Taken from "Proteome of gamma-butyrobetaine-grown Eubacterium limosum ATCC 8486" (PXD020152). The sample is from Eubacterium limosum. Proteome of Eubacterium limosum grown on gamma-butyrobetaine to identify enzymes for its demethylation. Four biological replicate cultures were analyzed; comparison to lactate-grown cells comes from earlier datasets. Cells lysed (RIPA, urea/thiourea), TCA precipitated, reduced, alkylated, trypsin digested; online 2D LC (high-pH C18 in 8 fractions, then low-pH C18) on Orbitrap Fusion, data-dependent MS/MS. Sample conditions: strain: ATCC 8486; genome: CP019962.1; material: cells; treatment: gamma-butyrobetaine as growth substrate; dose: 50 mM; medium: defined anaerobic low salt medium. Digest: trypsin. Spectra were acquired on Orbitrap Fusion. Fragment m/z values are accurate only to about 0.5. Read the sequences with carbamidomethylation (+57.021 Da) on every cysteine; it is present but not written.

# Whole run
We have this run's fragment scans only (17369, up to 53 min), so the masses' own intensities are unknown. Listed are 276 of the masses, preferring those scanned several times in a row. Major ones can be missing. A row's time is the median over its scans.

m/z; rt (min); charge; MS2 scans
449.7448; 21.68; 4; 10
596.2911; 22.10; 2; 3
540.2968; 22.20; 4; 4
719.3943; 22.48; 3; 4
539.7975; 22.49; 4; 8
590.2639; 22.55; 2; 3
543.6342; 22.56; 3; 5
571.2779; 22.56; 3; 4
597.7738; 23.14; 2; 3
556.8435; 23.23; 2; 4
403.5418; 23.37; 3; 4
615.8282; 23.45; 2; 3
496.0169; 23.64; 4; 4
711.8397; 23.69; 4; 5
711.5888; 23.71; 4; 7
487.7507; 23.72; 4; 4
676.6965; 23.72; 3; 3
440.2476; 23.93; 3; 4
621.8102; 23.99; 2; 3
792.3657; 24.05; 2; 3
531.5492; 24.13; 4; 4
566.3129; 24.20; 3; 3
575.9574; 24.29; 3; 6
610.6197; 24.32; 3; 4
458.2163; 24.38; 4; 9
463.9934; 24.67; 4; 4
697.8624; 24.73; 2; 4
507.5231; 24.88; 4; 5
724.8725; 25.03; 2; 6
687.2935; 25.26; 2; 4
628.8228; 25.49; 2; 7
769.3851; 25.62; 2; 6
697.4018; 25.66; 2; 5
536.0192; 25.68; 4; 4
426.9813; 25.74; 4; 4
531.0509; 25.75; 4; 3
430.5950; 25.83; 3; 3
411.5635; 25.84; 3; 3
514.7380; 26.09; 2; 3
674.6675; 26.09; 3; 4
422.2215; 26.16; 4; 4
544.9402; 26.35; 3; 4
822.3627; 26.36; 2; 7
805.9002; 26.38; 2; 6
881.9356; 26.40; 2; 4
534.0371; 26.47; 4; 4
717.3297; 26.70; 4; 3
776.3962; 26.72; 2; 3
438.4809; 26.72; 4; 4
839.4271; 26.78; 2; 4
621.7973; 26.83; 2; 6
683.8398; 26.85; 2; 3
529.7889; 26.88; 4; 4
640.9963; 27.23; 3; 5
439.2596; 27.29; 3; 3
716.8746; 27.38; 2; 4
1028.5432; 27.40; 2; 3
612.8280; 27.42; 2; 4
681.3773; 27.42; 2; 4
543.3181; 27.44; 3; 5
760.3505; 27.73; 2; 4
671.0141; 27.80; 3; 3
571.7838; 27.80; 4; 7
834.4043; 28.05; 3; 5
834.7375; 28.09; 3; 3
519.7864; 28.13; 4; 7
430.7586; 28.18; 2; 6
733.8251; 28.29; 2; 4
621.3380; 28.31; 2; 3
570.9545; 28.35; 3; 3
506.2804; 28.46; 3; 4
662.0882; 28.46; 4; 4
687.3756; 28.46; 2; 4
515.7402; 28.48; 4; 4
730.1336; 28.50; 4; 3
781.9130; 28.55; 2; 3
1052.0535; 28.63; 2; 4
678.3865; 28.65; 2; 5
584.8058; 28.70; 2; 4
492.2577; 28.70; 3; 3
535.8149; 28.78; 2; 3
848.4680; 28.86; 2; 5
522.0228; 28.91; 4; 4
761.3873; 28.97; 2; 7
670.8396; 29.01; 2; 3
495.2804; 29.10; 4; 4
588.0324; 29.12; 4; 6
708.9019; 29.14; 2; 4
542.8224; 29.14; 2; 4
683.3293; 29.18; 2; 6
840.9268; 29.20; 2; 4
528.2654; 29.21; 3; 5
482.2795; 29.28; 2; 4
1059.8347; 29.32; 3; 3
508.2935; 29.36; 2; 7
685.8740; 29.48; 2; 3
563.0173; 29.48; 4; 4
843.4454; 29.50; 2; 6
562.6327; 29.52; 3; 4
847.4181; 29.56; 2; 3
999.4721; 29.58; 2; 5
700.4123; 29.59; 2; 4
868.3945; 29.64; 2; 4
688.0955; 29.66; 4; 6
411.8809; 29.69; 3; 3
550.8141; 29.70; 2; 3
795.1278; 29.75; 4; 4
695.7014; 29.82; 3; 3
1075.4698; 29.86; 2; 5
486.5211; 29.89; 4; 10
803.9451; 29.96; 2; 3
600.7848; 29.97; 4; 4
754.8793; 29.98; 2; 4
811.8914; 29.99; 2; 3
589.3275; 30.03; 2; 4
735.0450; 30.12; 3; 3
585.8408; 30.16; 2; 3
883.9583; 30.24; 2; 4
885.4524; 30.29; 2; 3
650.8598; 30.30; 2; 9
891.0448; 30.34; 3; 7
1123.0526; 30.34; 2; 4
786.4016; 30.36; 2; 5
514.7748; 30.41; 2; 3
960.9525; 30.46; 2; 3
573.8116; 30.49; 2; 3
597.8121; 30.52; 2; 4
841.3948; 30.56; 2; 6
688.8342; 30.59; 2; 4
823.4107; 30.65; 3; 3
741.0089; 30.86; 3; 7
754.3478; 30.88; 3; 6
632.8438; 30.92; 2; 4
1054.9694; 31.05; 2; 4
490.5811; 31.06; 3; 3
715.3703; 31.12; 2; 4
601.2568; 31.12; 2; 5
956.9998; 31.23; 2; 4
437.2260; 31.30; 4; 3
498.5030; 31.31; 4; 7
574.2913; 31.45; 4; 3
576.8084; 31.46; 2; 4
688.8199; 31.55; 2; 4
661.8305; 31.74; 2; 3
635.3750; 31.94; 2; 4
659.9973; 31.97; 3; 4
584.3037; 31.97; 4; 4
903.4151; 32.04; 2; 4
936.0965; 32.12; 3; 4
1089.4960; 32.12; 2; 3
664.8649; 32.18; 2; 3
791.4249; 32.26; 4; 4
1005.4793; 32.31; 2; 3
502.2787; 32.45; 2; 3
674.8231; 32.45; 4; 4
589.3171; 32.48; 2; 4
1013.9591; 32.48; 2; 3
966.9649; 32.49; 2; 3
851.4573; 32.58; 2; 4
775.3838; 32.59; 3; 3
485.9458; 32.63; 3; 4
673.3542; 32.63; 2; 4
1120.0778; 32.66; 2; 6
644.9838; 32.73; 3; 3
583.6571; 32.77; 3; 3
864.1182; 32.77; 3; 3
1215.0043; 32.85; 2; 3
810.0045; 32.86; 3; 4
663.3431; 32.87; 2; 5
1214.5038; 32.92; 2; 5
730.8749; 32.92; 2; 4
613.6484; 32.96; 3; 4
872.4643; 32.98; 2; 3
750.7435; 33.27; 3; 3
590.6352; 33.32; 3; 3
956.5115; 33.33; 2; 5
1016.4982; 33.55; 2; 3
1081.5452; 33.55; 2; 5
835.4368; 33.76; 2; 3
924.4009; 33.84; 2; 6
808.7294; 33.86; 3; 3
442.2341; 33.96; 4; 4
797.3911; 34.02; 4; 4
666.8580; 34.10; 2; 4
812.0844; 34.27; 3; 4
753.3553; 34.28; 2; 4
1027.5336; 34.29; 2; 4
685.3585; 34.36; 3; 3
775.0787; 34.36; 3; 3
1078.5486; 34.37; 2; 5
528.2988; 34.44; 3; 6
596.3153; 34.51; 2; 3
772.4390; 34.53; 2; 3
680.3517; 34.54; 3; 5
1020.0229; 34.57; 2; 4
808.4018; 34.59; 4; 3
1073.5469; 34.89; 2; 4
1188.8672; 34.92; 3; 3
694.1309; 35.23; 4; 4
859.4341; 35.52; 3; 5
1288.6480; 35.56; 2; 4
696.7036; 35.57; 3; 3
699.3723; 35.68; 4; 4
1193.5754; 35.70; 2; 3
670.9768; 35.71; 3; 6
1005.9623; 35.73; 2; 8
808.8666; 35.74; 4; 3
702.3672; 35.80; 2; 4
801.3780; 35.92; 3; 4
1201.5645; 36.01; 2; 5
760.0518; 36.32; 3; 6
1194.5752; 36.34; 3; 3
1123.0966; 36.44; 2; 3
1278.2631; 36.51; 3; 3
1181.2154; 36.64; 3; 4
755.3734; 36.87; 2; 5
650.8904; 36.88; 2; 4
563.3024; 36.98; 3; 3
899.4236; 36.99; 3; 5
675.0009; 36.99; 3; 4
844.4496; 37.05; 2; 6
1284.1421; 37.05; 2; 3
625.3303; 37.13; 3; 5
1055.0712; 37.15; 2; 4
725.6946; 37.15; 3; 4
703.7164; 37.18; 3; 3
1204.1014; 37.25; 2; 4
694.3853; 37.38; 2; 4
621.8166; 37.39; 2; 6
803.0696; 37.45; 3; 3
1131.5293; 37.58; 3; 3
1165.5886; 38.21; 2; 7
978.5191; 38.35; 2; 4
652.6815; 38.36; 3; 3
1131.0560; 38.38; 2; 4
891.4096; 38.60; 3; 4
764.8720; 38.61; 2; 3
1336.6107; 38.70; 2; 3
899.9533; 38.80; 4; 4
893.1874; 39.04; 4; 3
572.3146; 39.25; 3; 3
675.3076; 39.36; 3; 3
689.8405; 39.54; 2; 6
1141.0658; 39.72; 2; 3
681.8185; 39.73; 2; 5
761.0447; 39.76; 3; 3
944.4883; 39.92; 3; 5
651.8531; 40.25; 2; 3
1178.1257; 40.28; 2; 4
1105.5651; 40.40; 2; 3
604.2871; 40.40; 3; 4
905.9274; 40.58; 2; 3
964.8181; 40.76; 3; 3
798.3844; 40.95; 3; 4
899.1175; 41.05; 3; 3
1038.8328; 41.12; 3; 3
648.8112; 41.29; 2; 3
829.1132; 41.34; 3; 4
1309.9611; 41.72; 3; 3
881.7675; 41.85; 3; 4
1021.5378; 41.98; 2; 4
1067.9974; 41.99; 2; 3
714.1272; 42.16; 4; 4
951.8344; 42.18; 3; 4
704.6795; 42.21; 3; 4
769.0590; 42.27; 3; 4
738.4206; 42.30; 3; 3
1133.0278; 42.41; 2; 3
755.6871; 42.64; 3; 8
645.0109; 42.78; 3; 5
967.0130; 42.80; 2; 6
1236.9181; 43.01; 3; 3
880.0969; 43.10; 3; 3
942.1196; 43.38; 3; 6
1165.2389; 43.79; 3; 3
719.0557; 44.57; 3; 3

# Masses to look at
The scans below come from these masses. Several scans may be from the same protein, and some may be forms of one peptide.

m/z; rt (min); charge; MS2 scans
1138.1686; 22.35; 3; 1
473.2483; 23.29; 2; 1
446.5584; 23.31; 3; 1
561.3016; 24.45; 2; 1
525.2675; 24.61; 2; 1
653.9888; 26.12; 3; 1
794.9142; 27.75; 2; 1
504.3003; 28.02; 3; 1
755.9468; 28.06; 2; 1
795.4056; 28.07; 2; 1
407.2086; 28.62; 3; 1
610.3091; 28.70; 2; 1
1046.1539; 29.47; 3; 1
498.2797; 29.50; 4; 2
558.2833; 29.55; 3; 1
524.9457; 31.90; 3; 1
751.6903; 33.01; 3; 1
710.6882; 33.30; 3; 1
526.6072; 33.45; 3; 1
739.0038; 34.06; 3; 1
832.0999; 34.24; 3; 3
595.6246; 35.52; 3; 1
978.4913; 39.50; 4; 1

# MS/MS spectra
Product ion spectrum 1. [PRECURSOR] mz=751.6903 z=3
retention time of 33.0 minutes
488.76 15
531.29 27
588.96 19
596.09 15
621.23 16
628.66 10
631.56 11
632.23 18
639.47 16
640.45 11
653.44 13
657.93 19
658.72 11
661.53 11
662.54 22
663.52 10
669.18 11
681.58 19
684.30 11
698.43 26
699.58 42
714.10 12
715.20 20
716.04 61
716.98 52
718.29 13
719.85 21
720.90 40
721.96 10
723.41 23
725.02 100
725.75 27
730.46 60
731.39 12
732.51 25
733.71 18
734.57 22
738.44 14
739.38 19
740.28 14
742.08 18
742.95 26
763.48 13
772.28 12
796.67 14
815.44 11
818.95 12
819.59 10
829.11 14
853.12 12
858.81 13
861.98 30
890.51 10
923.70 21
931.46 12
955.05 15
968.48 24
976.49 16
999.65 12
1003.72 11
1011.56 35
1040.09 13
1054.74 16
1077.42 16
Match: LRECFNAADVTWQMGELGR
Confidence: very strong
Annotation:
1011.56  b17^2+
861.98  b14^2+
531.29  y5
732.51  b12^2+
588.96  y10^2+ or b10^2+
1077.42  y9 or b9
976.49  y8
639.47  b11^2+
955.05  b16^2+
796.67  b13^2+
1040.09  b18^2+
890.51  b15^2+

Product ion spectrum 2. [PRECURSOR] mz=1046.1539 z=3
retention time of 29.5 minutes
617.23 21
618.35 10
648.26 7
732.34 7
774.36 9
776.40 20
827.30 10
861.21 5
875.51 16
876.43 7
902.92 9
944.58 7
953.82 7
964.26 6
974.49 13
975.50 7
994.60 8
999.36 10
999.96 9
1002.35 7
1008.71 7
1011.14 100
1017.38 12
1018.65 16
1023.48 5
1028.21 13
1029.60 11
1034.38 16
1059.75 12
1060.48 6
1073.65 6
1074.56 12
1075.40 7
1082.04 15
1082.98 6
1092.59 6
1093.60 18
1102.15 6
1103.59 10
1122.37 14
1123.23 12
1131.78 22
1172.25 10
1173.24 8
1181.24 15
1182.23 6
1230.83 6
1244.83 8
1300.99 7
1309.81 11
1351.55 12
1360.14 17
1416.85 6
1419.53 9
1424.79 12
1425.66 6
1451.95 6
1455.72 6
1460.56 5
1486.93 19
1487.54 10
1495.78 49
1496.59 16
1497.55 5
Match: EVTESMEENKLEQEQTQEVVQETEAAK
Confidence: very strong
Annotation:
1495.78  b26^2+
1131.78  b19^2+
776.40  y7
1360.14  b23^2+
875.51  y8
1082.04  b18^2+
1181.24  b20^2+
974.49  y9
1017.38  b17^2+
1424.79  b24^2+
1309.81  b22^2+
1172.25  b20-H2O^2+
1103.59  y10
1419.53  b12
902.92  b15^2+
774.36  b13^2+
648.26  y6
876.43  y8 13C
975.50  y9 13C
1092.59  y19-H2O^2+
1230.83  y21^2+

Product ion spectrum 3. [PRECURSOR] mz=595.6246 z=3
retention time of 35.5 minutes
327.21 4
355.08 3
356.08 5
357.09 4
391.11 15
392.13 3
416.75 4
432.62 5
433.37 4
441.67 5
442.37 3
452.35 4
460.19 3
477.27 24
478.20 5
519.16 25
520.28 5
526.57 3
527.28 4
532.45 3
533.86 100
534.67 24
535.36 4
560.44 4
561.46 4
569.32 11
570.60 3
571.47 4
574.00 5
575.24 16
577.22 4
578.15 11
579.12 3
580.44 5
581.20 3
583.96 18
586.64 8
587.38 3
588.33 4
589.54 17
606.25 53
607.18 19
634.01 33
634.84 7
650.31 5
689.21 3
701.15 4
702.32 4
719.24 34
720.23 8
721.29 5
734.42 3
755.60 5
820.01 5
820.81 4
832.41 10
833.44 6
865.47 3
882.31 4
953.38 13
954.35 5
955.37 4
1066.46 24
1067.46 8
Match: VCAFTATMAILSQDEK
Confidence: very strong
Annotation:
533.86  b10^2+
606.25  y5
719.24  y6
634.01  b12^2+
519.16  y4
477.27  b9^2+
1066.46  b10
607.18  y5 13C
589.54  parent-H2O^3+
391.11  y3
953.38  b9
832.41  y7
720.23  y6 13C
1067.46  b10 13C
833.44  y7 13C
954.35  b9 13C
520.28  y4 13C
650.31  b6
441.67  b8^2+
882.31  b8
452.35  y8^2+
392.13  y3 13C
460.19  b4-H2O

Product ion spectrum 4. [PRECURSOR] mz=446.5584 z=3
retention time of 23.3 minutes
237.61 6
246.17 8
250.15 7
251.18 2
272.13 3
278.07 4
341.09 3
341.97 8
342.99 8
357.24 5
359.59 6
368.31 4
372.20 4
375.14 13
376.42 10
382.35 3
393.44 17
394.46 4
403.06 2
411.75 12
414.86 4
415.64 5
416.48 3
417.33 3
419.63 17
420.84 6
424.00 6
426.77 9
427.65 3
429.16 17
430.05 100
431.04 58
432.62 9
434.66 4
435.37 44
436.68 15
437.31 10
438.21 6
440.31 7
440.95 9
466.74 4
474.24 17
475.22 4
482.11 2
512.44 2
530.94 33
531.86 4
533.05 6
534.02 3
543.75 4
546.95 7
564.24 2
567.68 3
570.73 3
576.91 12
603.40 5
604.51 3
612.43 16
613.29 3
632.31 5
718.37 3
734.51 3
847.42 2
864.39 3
Match: NYKVDDEVEVK
Confidence: very strong
Annotation:
530.94  y9^2+
474.24  y4
612.43  y10^2+
375.14  y3
432.62  b7^2+
246.17  y2
250.15  a2
475.22  y4 13C
278.07  b2
466.74  y8^2+
864.39  b7
718.37  y6
417.33  y7^2+

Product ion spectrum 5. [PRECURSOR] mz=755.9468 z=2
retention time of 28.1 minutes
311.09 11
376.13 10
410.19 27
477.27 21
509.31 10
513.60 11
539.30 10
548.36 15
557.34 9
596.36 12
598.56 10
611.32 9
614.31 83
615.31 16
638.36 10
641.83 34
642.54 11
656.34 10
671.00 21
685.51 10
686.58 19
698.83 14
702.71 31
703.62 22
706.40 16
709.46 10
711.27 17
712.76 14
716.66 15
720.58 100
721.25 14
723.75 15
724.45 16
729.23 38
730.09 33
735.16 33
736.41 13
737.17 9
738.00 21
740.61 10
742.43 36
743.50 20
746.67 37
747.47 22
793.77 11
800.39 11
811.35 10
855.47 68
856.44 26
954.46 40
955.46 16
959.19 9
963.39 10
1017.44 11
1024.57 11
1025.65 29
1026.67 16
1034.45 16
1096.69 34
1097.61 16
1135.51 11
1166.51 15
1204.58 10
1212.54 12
Match: VESVAAVLKPGDVVK
Confidence: very strong
Annotation:
614.31  y6
855.47  y8
954.46  y9
746.67  parent-H2O^2+
742.43  y7
641.83  y13^2+
1096.69  y11
1025.65  y10
856.44  y8 13C
743.50  y7 13C
1026.67  y10 13C
615.31  y6 13C
1097.61  y11 13C
706.40  y14^2+
955.46  y9 13C
724.45  y7-H2O
596.36  y6-H2O
638.36  b7-H2O
598.56  y12^2+
656.34  b7
539.30  b6-H2O
557.34  b6

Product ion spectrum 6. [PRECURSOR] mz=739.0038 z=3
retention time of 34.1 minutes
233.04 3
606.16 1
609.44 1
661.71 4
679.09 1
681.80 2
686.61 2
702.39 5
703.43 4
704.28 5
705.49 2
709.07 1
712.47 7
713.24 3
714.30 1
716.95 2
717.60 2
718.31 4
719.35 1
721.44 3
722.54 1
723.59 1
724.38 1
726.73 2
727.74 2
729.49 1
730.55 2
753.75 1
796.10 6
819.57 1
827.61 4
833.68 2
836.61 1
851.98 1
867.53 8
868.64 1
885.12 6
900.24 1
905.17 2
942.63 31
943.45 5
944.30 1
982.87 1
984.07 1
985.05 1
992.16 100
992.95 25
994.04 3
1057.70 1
Match: TMVDDFCESYKEYLTVSK
Confidence: strong
Annotation:
992.16  y16^2+
942.63  y15^2+
885.12  y14^2+
827.61  y13^2+
661.71  y16^3+
233.04  b2

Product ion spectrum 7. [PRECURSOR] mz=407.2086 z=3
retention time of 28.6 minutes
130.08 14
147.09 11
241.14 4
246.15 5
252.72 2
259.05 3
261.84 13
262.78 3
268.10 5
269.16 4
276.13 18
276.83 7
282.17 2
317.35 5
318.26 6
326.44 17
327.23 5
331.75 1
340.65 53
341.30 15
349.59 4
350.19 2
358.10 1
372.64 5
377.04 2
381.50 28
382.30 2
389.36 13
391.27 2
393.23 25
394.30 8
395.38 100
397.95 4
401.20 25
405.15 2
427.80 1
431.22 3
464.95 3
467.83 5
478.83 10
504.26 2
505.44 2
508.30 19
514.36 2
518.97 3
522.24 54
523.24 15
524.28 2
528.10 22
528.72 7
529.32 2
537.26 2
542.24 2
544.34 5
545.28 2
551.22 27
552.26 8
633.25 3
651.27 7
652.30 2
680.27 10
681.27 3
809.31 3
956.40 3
Match: ERPWEEFVK
Confidence: very strong
Annotation:
522.24  y4
340.65  b5-H2O^2+
551.22  b4-H2O
401.20  parent-H2O^3+
393.23  y3
528.10  b8-H2O^2+
276.13  b4-H2O^2+
326.44  y5^2+
523.24  y4 13C
130.08  y1-NH3
261.84  y4^2+
147.09  y1
680.27  b5-H2O
478.83  b7-H2O^2+
394.30  y3 13C
651.27  y5
268.10  b2-H2O
246.15  y2
467.83  y7^2+
349.59  b5^2+
956.40  b7-H2O
681.27  b5-H2O 13C
809.31  b6-H2O
652.30  y5 13C

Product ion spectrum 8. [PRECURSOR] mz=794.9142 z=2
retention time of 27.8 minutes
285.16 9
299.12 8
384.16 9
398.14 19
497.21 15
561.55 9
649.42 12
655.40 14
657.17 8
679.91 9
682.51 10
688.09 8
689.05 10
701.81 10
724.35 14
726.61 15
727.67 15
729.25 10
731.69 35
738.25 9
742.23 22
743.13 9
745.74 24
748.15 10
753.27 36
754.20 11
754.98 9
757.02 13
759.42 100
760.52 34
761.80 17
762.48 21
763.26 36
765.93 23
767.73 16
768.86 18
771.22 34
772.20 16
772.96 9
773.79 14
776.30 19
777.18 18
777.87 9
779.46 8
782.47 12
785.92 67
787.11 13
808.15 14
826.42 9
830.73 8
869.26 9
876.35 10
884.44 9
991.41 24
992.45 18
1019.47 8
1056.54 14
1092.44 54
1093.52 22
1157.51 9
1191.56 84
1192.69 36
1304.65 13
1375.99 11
Match: VNAIVTDLNDGSGSVK
Confidence: very strong
Annotation:
1191.56  y12
785.92  parent-H2O^2+
1092.44  y11
1192.69  y12 13C
763.26  y8
991.41  y10
1093.52  y11 13C
398.14  b4
992.45  y10 13C
497.21  b5
1304.65  y13
876.35  y9
285.16  b3
826.42  b8

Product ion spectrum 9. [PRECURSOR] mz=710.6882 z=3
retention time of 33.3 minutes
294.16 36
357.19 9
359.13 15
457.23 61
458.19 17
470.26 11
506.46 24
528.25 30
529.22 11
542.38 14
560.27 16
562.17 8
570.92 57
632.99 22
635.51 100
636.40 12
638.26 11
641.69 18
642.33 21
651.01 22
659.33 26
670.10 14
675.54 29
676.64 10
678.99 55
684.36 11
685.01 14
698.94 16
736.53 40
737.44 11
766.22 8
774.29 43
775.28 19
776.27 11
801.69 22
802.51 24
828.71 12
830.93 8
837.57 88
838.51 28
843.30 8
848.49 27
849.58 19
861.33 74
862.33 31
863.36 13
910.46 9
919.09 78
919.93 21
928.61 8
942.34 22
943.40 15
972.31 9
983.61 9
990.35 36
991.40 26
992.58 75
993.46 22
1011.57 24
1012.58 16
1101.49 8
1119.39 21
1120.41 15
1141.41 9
Match: LDLKPAPLYEESDMAYFK
Confidence: very strong
Annotation:
635.51  b11^2+
837.57  b15^2+
919.09  b16^2+
992.58  b17^2+
861.33  y7
457.23  y3
570.92  b10^2+
678.99  b12^2+
774.29  y6
736.53  b13^2+
294.16  y2
990.35  y8
862.33  y7 13C
528.25  y4
848.49  b8
659.33  y5
991.40  y8 13C
1011.57  b9
506.46  b9^2+
1119.39  y9
775.28  y6 13C
849.58  b8 13C
641.69  y10^2+
458.19  y3 13C
560.27  y9^2+
1012.58  b9 13C
1120.41  y9 13C
529.22  y4 13C
470.26  b4
843.30  y7-H2O
830.93  y14^2+

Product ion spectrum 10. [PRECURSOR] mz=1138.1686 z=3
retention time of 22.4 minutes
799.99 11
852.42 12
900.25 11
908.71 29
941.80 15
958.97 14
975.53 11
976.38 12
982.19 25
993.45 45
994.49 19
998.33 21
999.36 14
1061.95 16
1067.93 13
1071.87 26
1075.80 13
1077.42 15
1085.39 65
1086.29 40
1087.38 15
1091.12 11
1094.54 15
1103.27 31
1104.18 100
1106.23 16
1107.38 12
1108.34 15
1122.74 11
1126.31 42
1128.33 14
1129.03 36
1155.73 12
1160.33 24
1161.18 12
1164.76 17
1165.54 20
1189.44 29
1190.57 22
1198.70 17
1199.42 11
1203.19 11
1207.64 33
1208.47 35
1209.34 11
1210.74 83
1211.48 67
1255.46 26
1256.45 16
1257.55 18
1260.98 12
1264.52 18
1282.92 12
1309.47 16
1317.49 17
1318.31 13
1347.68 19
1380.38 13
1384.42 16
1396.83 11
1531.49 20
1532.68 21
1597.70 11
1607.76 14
Match: TVYEESANVTLGDAFGNLFEGLSFDDEDDDK
Confidence: strong
Annotation:
1210.74  y22^2+
1085.39  y9
993.45  b9
1086.29  y9 13C
1208.47  b23^2+
1207.64  b11
1103.27  y20^2+
908.71  y16^2+
1255.46  y11
982.19  y17^2+
1160.33  y21^2+
1532.68  y13 13C
998.33  y8
1531.49  y13
994.49  b9 13C
1264.52  b12
1164.76  b22^2+
1256.45  y11 13C
1384.42  y12
1094.54  b10 or y20-H2O^2+
1077.42  b10-NH3
999.36  y8 13C
976.38  b9-NH3
1155.73  b22-H2O^2+
1396.83  b26^2+
1597.70  b15

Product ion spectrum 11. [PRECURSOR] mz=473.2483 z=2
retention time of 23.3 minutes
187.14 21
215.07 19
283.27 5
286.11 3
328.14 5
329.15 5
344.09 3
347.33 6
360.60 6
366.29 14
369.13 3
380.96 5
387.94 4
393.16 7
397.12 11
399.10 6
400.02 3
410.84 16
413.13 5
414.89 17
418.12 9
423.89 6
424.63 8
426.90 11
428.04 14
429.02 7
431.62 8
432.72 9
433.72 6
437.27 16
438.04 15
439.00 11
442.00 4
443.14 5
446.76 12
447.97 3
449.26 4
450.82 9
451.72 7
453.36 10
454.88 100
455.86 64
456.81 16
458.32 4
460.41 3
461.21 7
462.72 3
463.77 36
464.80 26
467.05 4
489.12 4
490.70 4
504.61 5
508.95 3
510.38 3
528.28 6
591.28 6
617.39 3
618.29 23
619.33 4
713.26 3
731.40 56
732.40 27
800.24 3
Match: DVIEAAEAK
Confidence: very strong
Annotation:
731.40  y7
463.77  parent-H2O^2+
732.40  y7 13C
618.29  y6
187.14  a2
215.07  b2
366.29  y7^2+
418.12  y4
528.28  b5
328.14  b3
619.33  y6 13C
713.26  y7-H2O

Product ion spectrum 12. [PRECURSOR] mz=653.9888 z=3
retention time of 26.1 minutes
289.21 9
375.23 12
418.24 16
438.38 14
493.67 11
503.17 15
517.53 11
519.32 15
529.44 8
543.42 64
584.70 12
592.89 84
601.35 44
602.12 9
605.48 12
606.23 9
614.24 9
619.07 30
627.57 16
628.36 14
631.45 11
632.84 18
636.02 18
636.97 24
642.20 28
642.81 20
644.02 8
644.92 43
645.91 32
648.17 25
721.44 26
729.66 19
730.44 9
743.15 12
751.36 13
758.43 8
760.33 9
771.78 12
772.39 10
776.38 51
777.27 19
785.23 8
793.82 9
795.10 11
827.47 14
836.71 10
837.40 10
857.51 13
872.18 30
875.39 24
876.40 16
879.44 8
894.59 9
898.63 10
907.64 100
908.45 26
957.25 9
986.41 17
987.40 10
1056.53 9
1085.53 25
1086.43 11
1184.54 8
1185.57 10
Relative to scan 2, the neutral mass is about 1176.50 Da lighter. The peaks in common include scan 2's y7 and y8. Shifted by that mass, divided by the ion's charge: scan 2's b18^2+ to 493.67 (b8^2+ here), b19^2+ to 543.42 (b9^2+ here), b20^2+ to 592.89 (b10^2+ here), b22^2+ to 721.44 (b12^2+ here), b23^2+ to 771.78 (b13^2+ here).
Match: LEQEQTQEVVQETEAAK
Confidence: very strong
Annotation:
907.64  b16^2+
592.89  b10^2+
543.42  b9^2+
776.38  y7
872.18  b15^2+
721.44  b12^2+
1085.53  b9
875.39  y8
777.27  y7 13C
986.41  b8
876.40  y8 13C
418.24  y4
519.32  y5
438.38  y8^2+
771.78  b13^2+
1086.43  b9 13C
493.67  b8^2+
987.40  b8 13C
289.21  y3
1184.54  b10

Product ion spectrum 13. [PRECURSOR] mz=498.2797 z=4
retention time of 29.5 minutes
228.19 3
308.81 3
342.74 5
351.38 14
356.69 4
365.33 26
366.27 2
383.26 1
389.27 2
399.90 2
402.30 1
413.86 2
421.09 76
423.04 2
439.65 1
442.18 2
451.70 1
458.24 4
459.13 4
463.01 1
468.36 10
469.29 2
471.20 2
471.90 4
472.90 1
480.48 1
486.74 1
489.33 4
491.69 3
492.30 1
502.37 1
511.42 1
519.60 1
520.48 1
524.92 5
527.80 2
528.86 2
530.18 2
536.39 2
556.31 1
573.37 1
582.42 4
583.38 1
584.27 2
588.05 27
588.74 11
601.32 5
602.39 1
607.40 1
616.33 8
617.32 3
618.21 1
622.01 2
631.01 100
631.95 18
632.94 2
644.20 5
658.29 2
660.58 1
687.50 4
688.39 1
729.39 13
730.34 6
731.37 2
Match: VKPYQIPDLGIAHVPEGR at M+1
Confidence: very strong
Annotation:
631.01  y12^2+
421.09  y12^3+
588.05  y16^3+
365.33  b6^2+
729.39  b6
468.36  y9^2+
616.33  b5
730.34  b6 13C
524.92  y10^2+
458.24  y4
687.50  y13^2+
308.81  b5^2+
617.32  b5 13C
228.19  b2
527.80  b9^2+

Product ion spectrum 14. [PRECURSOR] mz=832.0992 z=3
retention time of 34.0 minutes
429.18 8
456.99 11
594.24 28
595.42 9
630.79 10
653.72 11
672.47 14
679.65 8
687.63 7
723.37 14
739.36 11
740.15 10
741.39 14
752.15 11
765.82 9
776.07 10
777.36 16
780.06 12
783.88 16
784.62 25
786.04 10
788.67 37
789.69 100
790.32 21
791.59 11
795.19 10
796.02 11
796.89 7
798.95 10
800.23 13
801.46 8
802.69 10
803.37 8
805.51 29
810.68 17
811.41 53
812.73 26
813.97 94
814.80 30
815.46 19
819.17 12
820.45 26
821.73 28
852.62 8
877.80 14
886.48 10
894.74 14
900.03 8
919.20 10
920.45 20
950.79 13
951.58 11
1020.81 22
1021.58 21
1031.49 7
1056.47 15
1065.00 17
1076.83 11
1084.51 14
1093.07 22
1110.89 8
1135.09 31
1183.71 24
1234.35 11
Match: GAPVEGEVIHIDNDEVILNIGYK
Confidence: very strong
Annotation:
789.69  y21^3+
788.67  b15^2+
1135.09  y20^2+
594.24  y5
820.45  y7
1183.71  y21^2+
1093.07  b21^2+
894.74  b17^2+
739.36  b8
595.42  y5 13C
852.62  b9
803.37  y7-NH3
1031.49  y9-NH3

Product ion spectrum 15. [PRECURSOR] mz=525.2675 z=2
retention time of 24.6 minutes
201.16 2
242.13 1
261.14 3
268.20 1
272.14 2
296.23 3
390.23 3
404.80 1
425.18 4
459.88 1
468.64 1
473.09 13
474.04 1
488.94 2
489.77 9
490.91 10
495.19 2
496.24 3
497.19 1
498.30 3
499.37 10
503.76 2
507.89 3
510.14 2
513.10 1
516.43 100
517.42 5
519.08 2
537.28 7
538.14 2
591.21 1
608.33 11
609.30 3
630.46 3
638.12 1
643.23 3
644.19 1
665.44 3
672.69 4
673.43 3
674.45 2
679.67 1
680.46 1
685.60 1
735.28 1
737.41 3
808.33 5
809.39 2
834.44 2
Match: QLAEAFENK
Confidence: very strong
Annotation:
516.43  parent-H2O^2+
608.33  y5
537.28  y4
808.33  y7
425.18  b4-NH3
496.24  b5-NH3
390.23  y3
296.23  b3-NH3
609.30  y5 13C
737.41  y6
643.23  b6-NH3
261.14  y2
495.19  b5-H2O
538.14  y4 13C
809.39  y7 13C
497.19  b5-NH3 13C
644.19  b6-NH3 13C

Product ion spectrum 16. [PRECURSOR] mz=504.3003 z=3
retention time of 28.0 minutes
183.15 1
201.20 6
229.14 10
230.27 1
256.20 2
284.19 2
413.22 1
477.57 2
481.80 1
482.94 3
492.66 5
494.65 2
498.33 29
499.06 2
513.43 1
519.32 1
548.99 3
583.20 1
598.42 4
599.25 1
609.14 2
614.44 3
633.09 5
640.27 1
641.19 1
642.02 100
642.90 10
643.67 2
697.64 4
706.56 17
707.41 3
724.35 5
The same neutral mass as scan 5, at another charge and at about the same time. Recurring here: that scan's y6, y12^2+, y13^2+ and y14^2+.
Match: VESVAAVLKPGDVVK
Confidence: very strong
Annotation:
642.02  y13^2+
706.56  y14^2+
229.14  b2
201.20  a2
724.35  y7-H2O
598.42  y12^2+
548.99  y11^2+
614.44  y6

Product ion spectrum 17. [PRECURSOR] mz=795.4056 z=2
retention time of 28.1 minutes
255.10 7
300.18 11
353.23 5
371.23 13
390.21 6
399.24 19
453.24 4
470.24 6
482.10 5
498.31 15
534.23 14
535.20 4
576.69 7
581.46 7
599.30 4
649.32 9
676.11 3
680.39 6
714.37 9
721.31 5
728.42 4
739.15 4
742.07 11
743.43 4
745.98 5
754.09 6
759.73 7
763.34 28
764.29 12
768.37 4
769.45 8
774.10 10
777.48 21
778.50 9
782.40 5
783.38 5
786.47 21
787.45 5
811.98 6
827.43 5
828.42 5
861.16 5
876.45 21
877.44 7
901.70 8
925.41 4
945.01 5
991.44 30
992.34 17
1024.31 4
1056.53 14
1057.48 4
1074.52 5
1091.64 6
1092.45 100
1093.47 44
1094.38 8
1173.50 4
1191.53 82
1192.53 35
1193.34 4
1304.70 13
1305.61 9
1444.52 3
Compared with scan 8, the neutral mass is about 0.98 Da heavier. Shared peaks include that scan's y8, y9, y10, y11, y12 and y13.
Match: VN[+0.9840]AIVTDLNDGSGSVK
Confidence: strong
Annotation:
1092.45  y11
1191.53  y12
1093.47  y11 13C
1192.53  y12 13C
991.44  y10
763.34  y8
876.45  y9
786.47  parent-H2O^2+
399.24  b4
992.34  y10 13C
498.31  b5
1056.53  b10
534.23  y6
371.23  a4
1304.70  y13
764.29  y8 13C
649.32  y7
1305.61  y13 13C
714.37  b7
581.46  b6-H2O
877.44  y9 13C
470.24  a5
390.21  y4
827.43  b8
745.98  y15^2+
1074.52  y11-H2O
599.30  b6
1057.48  b10 13C
1173.50  y12-H2O
535.20  y6 13C

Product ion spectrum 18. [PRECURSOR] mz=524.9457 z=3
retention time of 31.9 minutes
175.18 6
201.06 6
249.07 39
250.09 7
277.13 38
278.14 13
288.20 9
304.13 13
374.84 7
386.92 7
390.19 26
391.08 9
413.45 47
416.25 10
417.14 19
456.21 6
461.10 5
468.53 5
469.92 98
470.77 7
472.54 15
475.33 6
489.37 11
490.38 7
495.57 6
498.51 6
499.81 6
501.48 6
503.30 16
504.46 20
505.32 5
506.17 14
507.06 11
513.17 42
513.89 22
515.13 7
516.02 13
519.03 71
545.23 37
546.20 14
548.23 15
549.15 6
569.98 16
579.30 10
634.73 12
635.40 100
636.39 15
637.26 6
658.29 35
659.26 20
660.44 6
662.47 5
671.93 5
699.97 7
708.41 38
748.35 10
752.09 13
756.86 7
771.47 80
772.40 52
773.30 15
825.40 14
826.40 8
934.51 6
Match: VHITPNYLSMLER
Confidence: very strong
Annotation:
635.40  y5 or b11^2+
469.92  b8^2+
519.03  parent-H2O^3+
413.45  b7^2+
513.17  y8^2+ or b9^2+
504.46  b9-H2O^2+ or y8-H2O^2+
417.14  y3
569.98  b10-H2O^2+
548.23  y4 or b5
825.40  b7
304.13  y2
748.35  y6
826.40  b7 13C
699.97  b12^2+
374.84  y6^2+
175.18  y1
456.21  y7^2+
662.47  b6

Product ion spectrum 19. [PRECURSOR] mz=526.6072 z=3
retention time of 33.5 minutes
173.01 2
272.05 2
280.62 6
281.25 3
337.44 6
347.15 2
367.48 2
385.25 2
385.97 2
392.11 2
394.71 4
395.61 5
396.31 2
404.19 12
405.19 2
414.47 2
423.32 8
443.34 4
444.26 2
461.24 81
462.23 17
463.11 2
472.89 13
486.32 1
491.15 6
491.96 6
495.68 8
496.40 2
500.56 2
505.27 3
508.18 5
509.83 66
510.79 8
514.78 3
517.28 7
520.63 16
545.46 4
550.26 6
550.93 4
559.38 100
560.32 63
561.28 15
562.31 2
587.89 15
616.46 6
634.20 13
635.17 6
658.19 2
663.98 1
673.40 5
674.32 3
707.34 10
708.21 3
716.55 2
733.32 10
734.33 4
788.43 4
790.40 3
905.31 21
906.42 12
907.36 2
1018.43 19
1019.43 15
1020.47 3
Match: FDELEVGDIVGGTVK
Confidence: very strong
Annotation:
559.38  b10^2+
461.24  y5
509.83  b9^2+
560.32  y6
905.31  b8
1018.43  b9
462.23  y5 13C
520.63  parent-H2O^3+
1019.43  b9 13C
561.28  y6 13C
587.89  b11^2+
634.20  b5
472.89  y10^2+
906.42  b8 13C
404.19  y4
733.32  b6
423.32  y9^2+
635.17  b5 13C
550.26  b10-H2O^2+
280.62  y6^2+
395.61  b7^2+
673.40  y7
734.33  b6 13C
394.71  y8^2+
788.43  y8
790.40  b7
505.27  b4
674.32  y7 13C
405.19  y4 13C
347.15  y3
392.11  b3

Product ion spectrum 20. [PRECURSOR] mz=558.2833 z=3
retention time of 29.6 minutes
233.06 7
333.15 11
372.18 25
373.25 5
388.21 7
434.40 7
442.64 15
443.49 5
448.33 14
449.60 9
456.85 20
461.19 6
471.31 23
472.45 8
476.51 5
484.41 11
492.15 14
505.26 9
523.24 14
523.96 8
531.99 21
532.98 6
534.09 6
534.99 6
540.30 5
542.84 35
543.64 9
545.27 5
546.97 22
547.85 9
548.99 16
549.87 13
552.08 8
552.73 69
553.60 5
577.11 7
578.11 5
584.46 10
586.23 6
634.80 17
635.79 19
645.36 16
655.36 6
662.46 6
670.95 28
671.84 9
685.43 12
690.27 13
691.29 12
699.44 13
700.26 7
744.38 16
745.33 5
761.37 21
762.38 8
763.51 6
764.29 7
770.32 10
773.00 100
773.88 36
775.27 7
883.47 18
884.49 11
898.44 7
Match: KFELAWHALEN[+0.9840]GEK
Confidence: very strong
Annotation:
773.00  y13^2+
552.73  parent-H2O^3+
542.84  y9^2+
670.95  b11^2+
761.37  y7
456.85  b7^2+
634.80  y11^2+
548.99  b9^2+
492.15  b8^2+
448.33  y4
690.27  y6
699.44  y12^2+ or b12^2+
333.15  y3
449.60  y8^2+
762.38  y7 13C
775.27  b6
577.11  y5
898.44  y8

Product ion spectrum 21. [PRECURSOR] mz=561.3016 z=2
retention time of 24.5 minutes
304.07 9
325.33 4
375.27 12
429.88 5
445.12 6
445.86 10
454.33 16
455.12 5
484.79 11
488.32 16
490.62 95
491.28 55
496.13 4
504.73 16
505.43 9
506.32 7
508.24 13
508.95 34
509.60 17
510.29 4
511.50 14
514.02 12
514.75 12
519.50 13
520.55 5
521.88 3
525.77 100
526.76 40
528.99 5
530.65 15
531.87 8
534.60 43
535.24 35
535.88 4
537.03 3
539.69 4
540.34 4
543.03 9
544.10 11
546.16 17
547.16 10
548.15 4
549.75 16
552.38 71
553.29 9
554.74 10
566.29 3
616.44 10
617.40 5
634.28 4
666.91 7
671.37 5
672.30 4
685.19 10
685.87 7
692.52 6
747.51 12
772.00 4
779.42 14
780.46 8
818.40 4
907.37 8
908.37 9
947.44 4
Match: LTQYQLAER
Confidence: very strong
Annotation:
552.38  parent-H2O^2+
454.33  y7^2+
504.73  y8^2+
488.32  y4 or b4-H2O
779.42  y6
375.27  y3
747.51  b6
616.44  y5
304.07  y2
780.46  y6 13C
907.37  y7
325.33  b3-H2O
634.28  b5
818.40  b7
947.44  b8

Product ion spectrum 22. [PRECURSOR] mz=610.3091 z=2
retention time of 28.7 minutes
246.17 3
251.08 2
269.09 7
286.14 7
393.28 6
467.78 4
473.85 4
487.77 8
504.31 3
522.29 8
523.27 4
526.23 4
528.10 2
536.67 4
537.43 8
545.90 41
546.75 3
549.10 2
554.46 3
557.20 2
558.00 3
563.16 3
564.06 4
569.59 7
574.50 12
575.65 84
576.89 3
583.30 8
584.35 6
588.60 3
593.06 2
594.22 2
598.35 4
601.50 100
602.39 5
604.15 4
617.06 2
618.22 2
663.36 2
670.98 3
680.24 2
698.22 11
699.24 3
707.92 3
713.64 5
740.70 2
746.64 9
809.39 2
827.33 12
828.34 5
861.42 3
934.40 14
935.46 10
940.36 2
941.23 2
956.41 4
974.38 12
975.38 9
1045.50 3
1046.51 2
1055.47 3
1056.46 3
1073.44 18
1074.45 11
Same neutral mass as scan 7, in a different charge state and at about the same time. Shared peaks include scan 7's y2, y3, y4 and y7^2+.
Match: ERPWEEFVK
Confidence: very strong
Annotation:
601.50  parent-H2O^2+
545.90  y8^2+
1073.44  b8
934.40  y7
974.38  b7
827.33  b6
1074.45  b8 13C
698.22  b5
935.46  y7 13C
975.38  b7 13C
522.29  y4
537.43  b8^2+ or y8-NH3^2+
286.14  b2
269.09  b2-NH3
393.28  y3
828.34  b6 13C
956.41  b7-H2O
467.78  y7^2+
523.27  y4 13C
1055.47  b8-H2O
504.31  y4-H2O
246.17  y2
699.24  b5 13C
1045.50  a8
809.39  b6-H2O
680.24  b5-H2O

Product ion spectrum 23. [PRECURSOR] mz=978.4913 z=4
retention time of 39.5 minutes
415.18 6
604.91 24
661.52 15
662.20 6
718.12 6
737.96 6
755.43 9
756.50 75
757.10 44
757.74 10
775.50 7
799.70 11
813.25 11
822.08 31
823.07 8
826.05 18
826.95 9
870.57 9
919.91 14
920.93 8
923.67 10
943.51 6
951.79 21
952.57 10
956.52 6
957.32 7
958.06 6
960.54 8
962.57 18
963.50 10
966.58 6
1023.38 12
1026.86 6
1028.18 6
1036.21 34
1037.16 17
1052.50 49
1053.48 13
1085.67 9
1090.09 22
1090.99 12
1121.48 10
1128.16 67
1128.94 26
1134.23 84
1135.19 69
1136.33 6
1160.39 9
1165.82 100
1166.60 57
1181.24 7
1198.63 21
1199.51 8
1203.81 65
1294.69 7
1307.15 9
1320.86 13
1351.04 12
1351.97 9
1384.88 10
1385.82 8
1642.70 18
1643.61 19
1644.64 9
Match: DGEIINISLGEKDEEPVFCITDLLPHLSQEQNQK at M+2
Confidence: moderate
Close rivals: DGEILNISLGEKDEEPVFCITDLLPHLSQEQNQK at M+2 (very weak)
Leucine and isoleucine cannot be told apart here.
Annotation, taking the likeliest candidate:
1165.82  y30^3+
1134.23  y19^2+
756.50  y19^3+
1128.16  y29^3+
1052.50  y27^3+
1036.21  y17^2+
822.08  b15^2+
604.91  y10^2+
1090.09  y28^3+
1198.63  y20^2+
1643.61  b15 13C
1642.70  b15
962.57  y16^2+
826.05  y14^2+
661.52  y11^2+
919.91  b17^2+
1320.86  y22^2+
1351.04  b24^2+
1023.38  y26^3+
799.70  y20^3+
1384.88  y23^2+ or b13
923.67  y23^3+
755.43  b7
1085.67  y18^2+
870.57  b16^2+
1294.69  b23^2+
957.32  y8-NH3
775.50  y13^2+
956.52  y8-H2O
966.58  y24^3+
415.18  b4

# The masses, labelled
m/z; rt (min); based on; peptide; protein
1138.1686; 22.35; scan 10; TVYEESANVTLGDAFGNLFEGLSFDDEDDDK; ispH
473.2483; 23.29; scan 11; DVIEAAEAK; ispH
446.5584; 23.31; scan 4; NYKVDDEVEVK; ispH
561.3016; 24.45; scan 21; LTQYQLAER; Transcriptional regulator (A0AAC9QRW5)
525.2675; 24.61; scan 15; QLAEAFENK; ispH
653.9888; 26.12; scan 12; LEQEQTQEVVQETEAAK; ispH
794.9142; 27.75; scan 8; VNAIVTDLNDGSGSVK; ispH
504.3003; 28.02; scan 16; VESVAAVLKPGDVVK; ispH
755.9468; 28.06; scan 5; VESVAAVLKPGDVVK; ispH
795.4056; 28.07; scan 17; VN[+0.9840]AIVTDLNDGSGSVK; ispH
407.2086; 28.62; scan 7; ERPWEEFVK; ispH
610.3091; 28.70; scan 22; ERPWEEFVK; ispH
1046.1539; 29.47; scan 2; EVTESMEENKLEQEQTQEVVQETEAAK; ispH
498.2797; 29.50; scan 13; VKPYQIPDLGIAHVPEGR at M+1; ABC transporter ATP-binding protein (A0A0U3FYU8)
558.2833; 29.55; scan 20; KFELAWHALEN[+0.9840]GEK; M18 family aminopeptidase (A0AAC9QXN0)
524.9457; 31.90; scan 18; VHITPNYLSMLER; Transcriptional regulator (A0AAC9QRW5)
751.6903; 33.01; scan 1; LRECFNAADVTWQMGELGR; M18 family aminopeptidase (A0AAC9QXN0)
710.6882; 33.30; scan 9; LDLKPAPLYEESDMAYFK; M18 family aminopeptidase (A0AAC9QXN0)
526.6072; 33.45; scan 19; FDELEVGDIVGGTVK; ispH
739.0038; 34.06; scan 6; TMVDDFCESYKEYLTVSK; M18 family aminopeptidase (A0AAC9QXN0)
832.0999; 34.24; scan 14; GAPVEGEVIHIDNDEVILNIGYK; ispH
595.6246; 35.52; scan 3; VCAFTATMAILSQDEK; M18 family aminopeptidase (A0AAC9QXN0)
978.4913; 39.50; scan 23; DGEIINISLGEKDEEPVFCITDLLPHLSQEQNQK at M+2 (I or L uncertain); M18 family aminopeptidase (A0AAC9QXN0)

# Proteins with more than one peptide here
- Scans 1, 3, 6, 9, 20 and 23: 6 peptides of M18 family aminopeptidase (B2M23_19795, A0AAC9QXN0). These scans cover residues 19-50, 121-138, 165-198, 278-293 and 406-424 of its 480 residues.
- Scans 2, 4, 5, 7, 8, 10, 11, 12, 14, 15, 16, 17, 19 and 22: 11 peptides of 4-hydroxy-3-methylbut-2-enyl diphosphate reductase (ispH, A0AAC9W4U9). These scans cover residues 79-87, 270-296, 324-346, 374-389, 403-411, 499-513, 577-596, 627-641 and 700-730 of its 730 residues.
- Scans 18 and 21: 2 peptides of Transcriptional regulator (B2M23_03025, A0AAC9QRW5). These scans cover residues 19-40 of its 110 residues.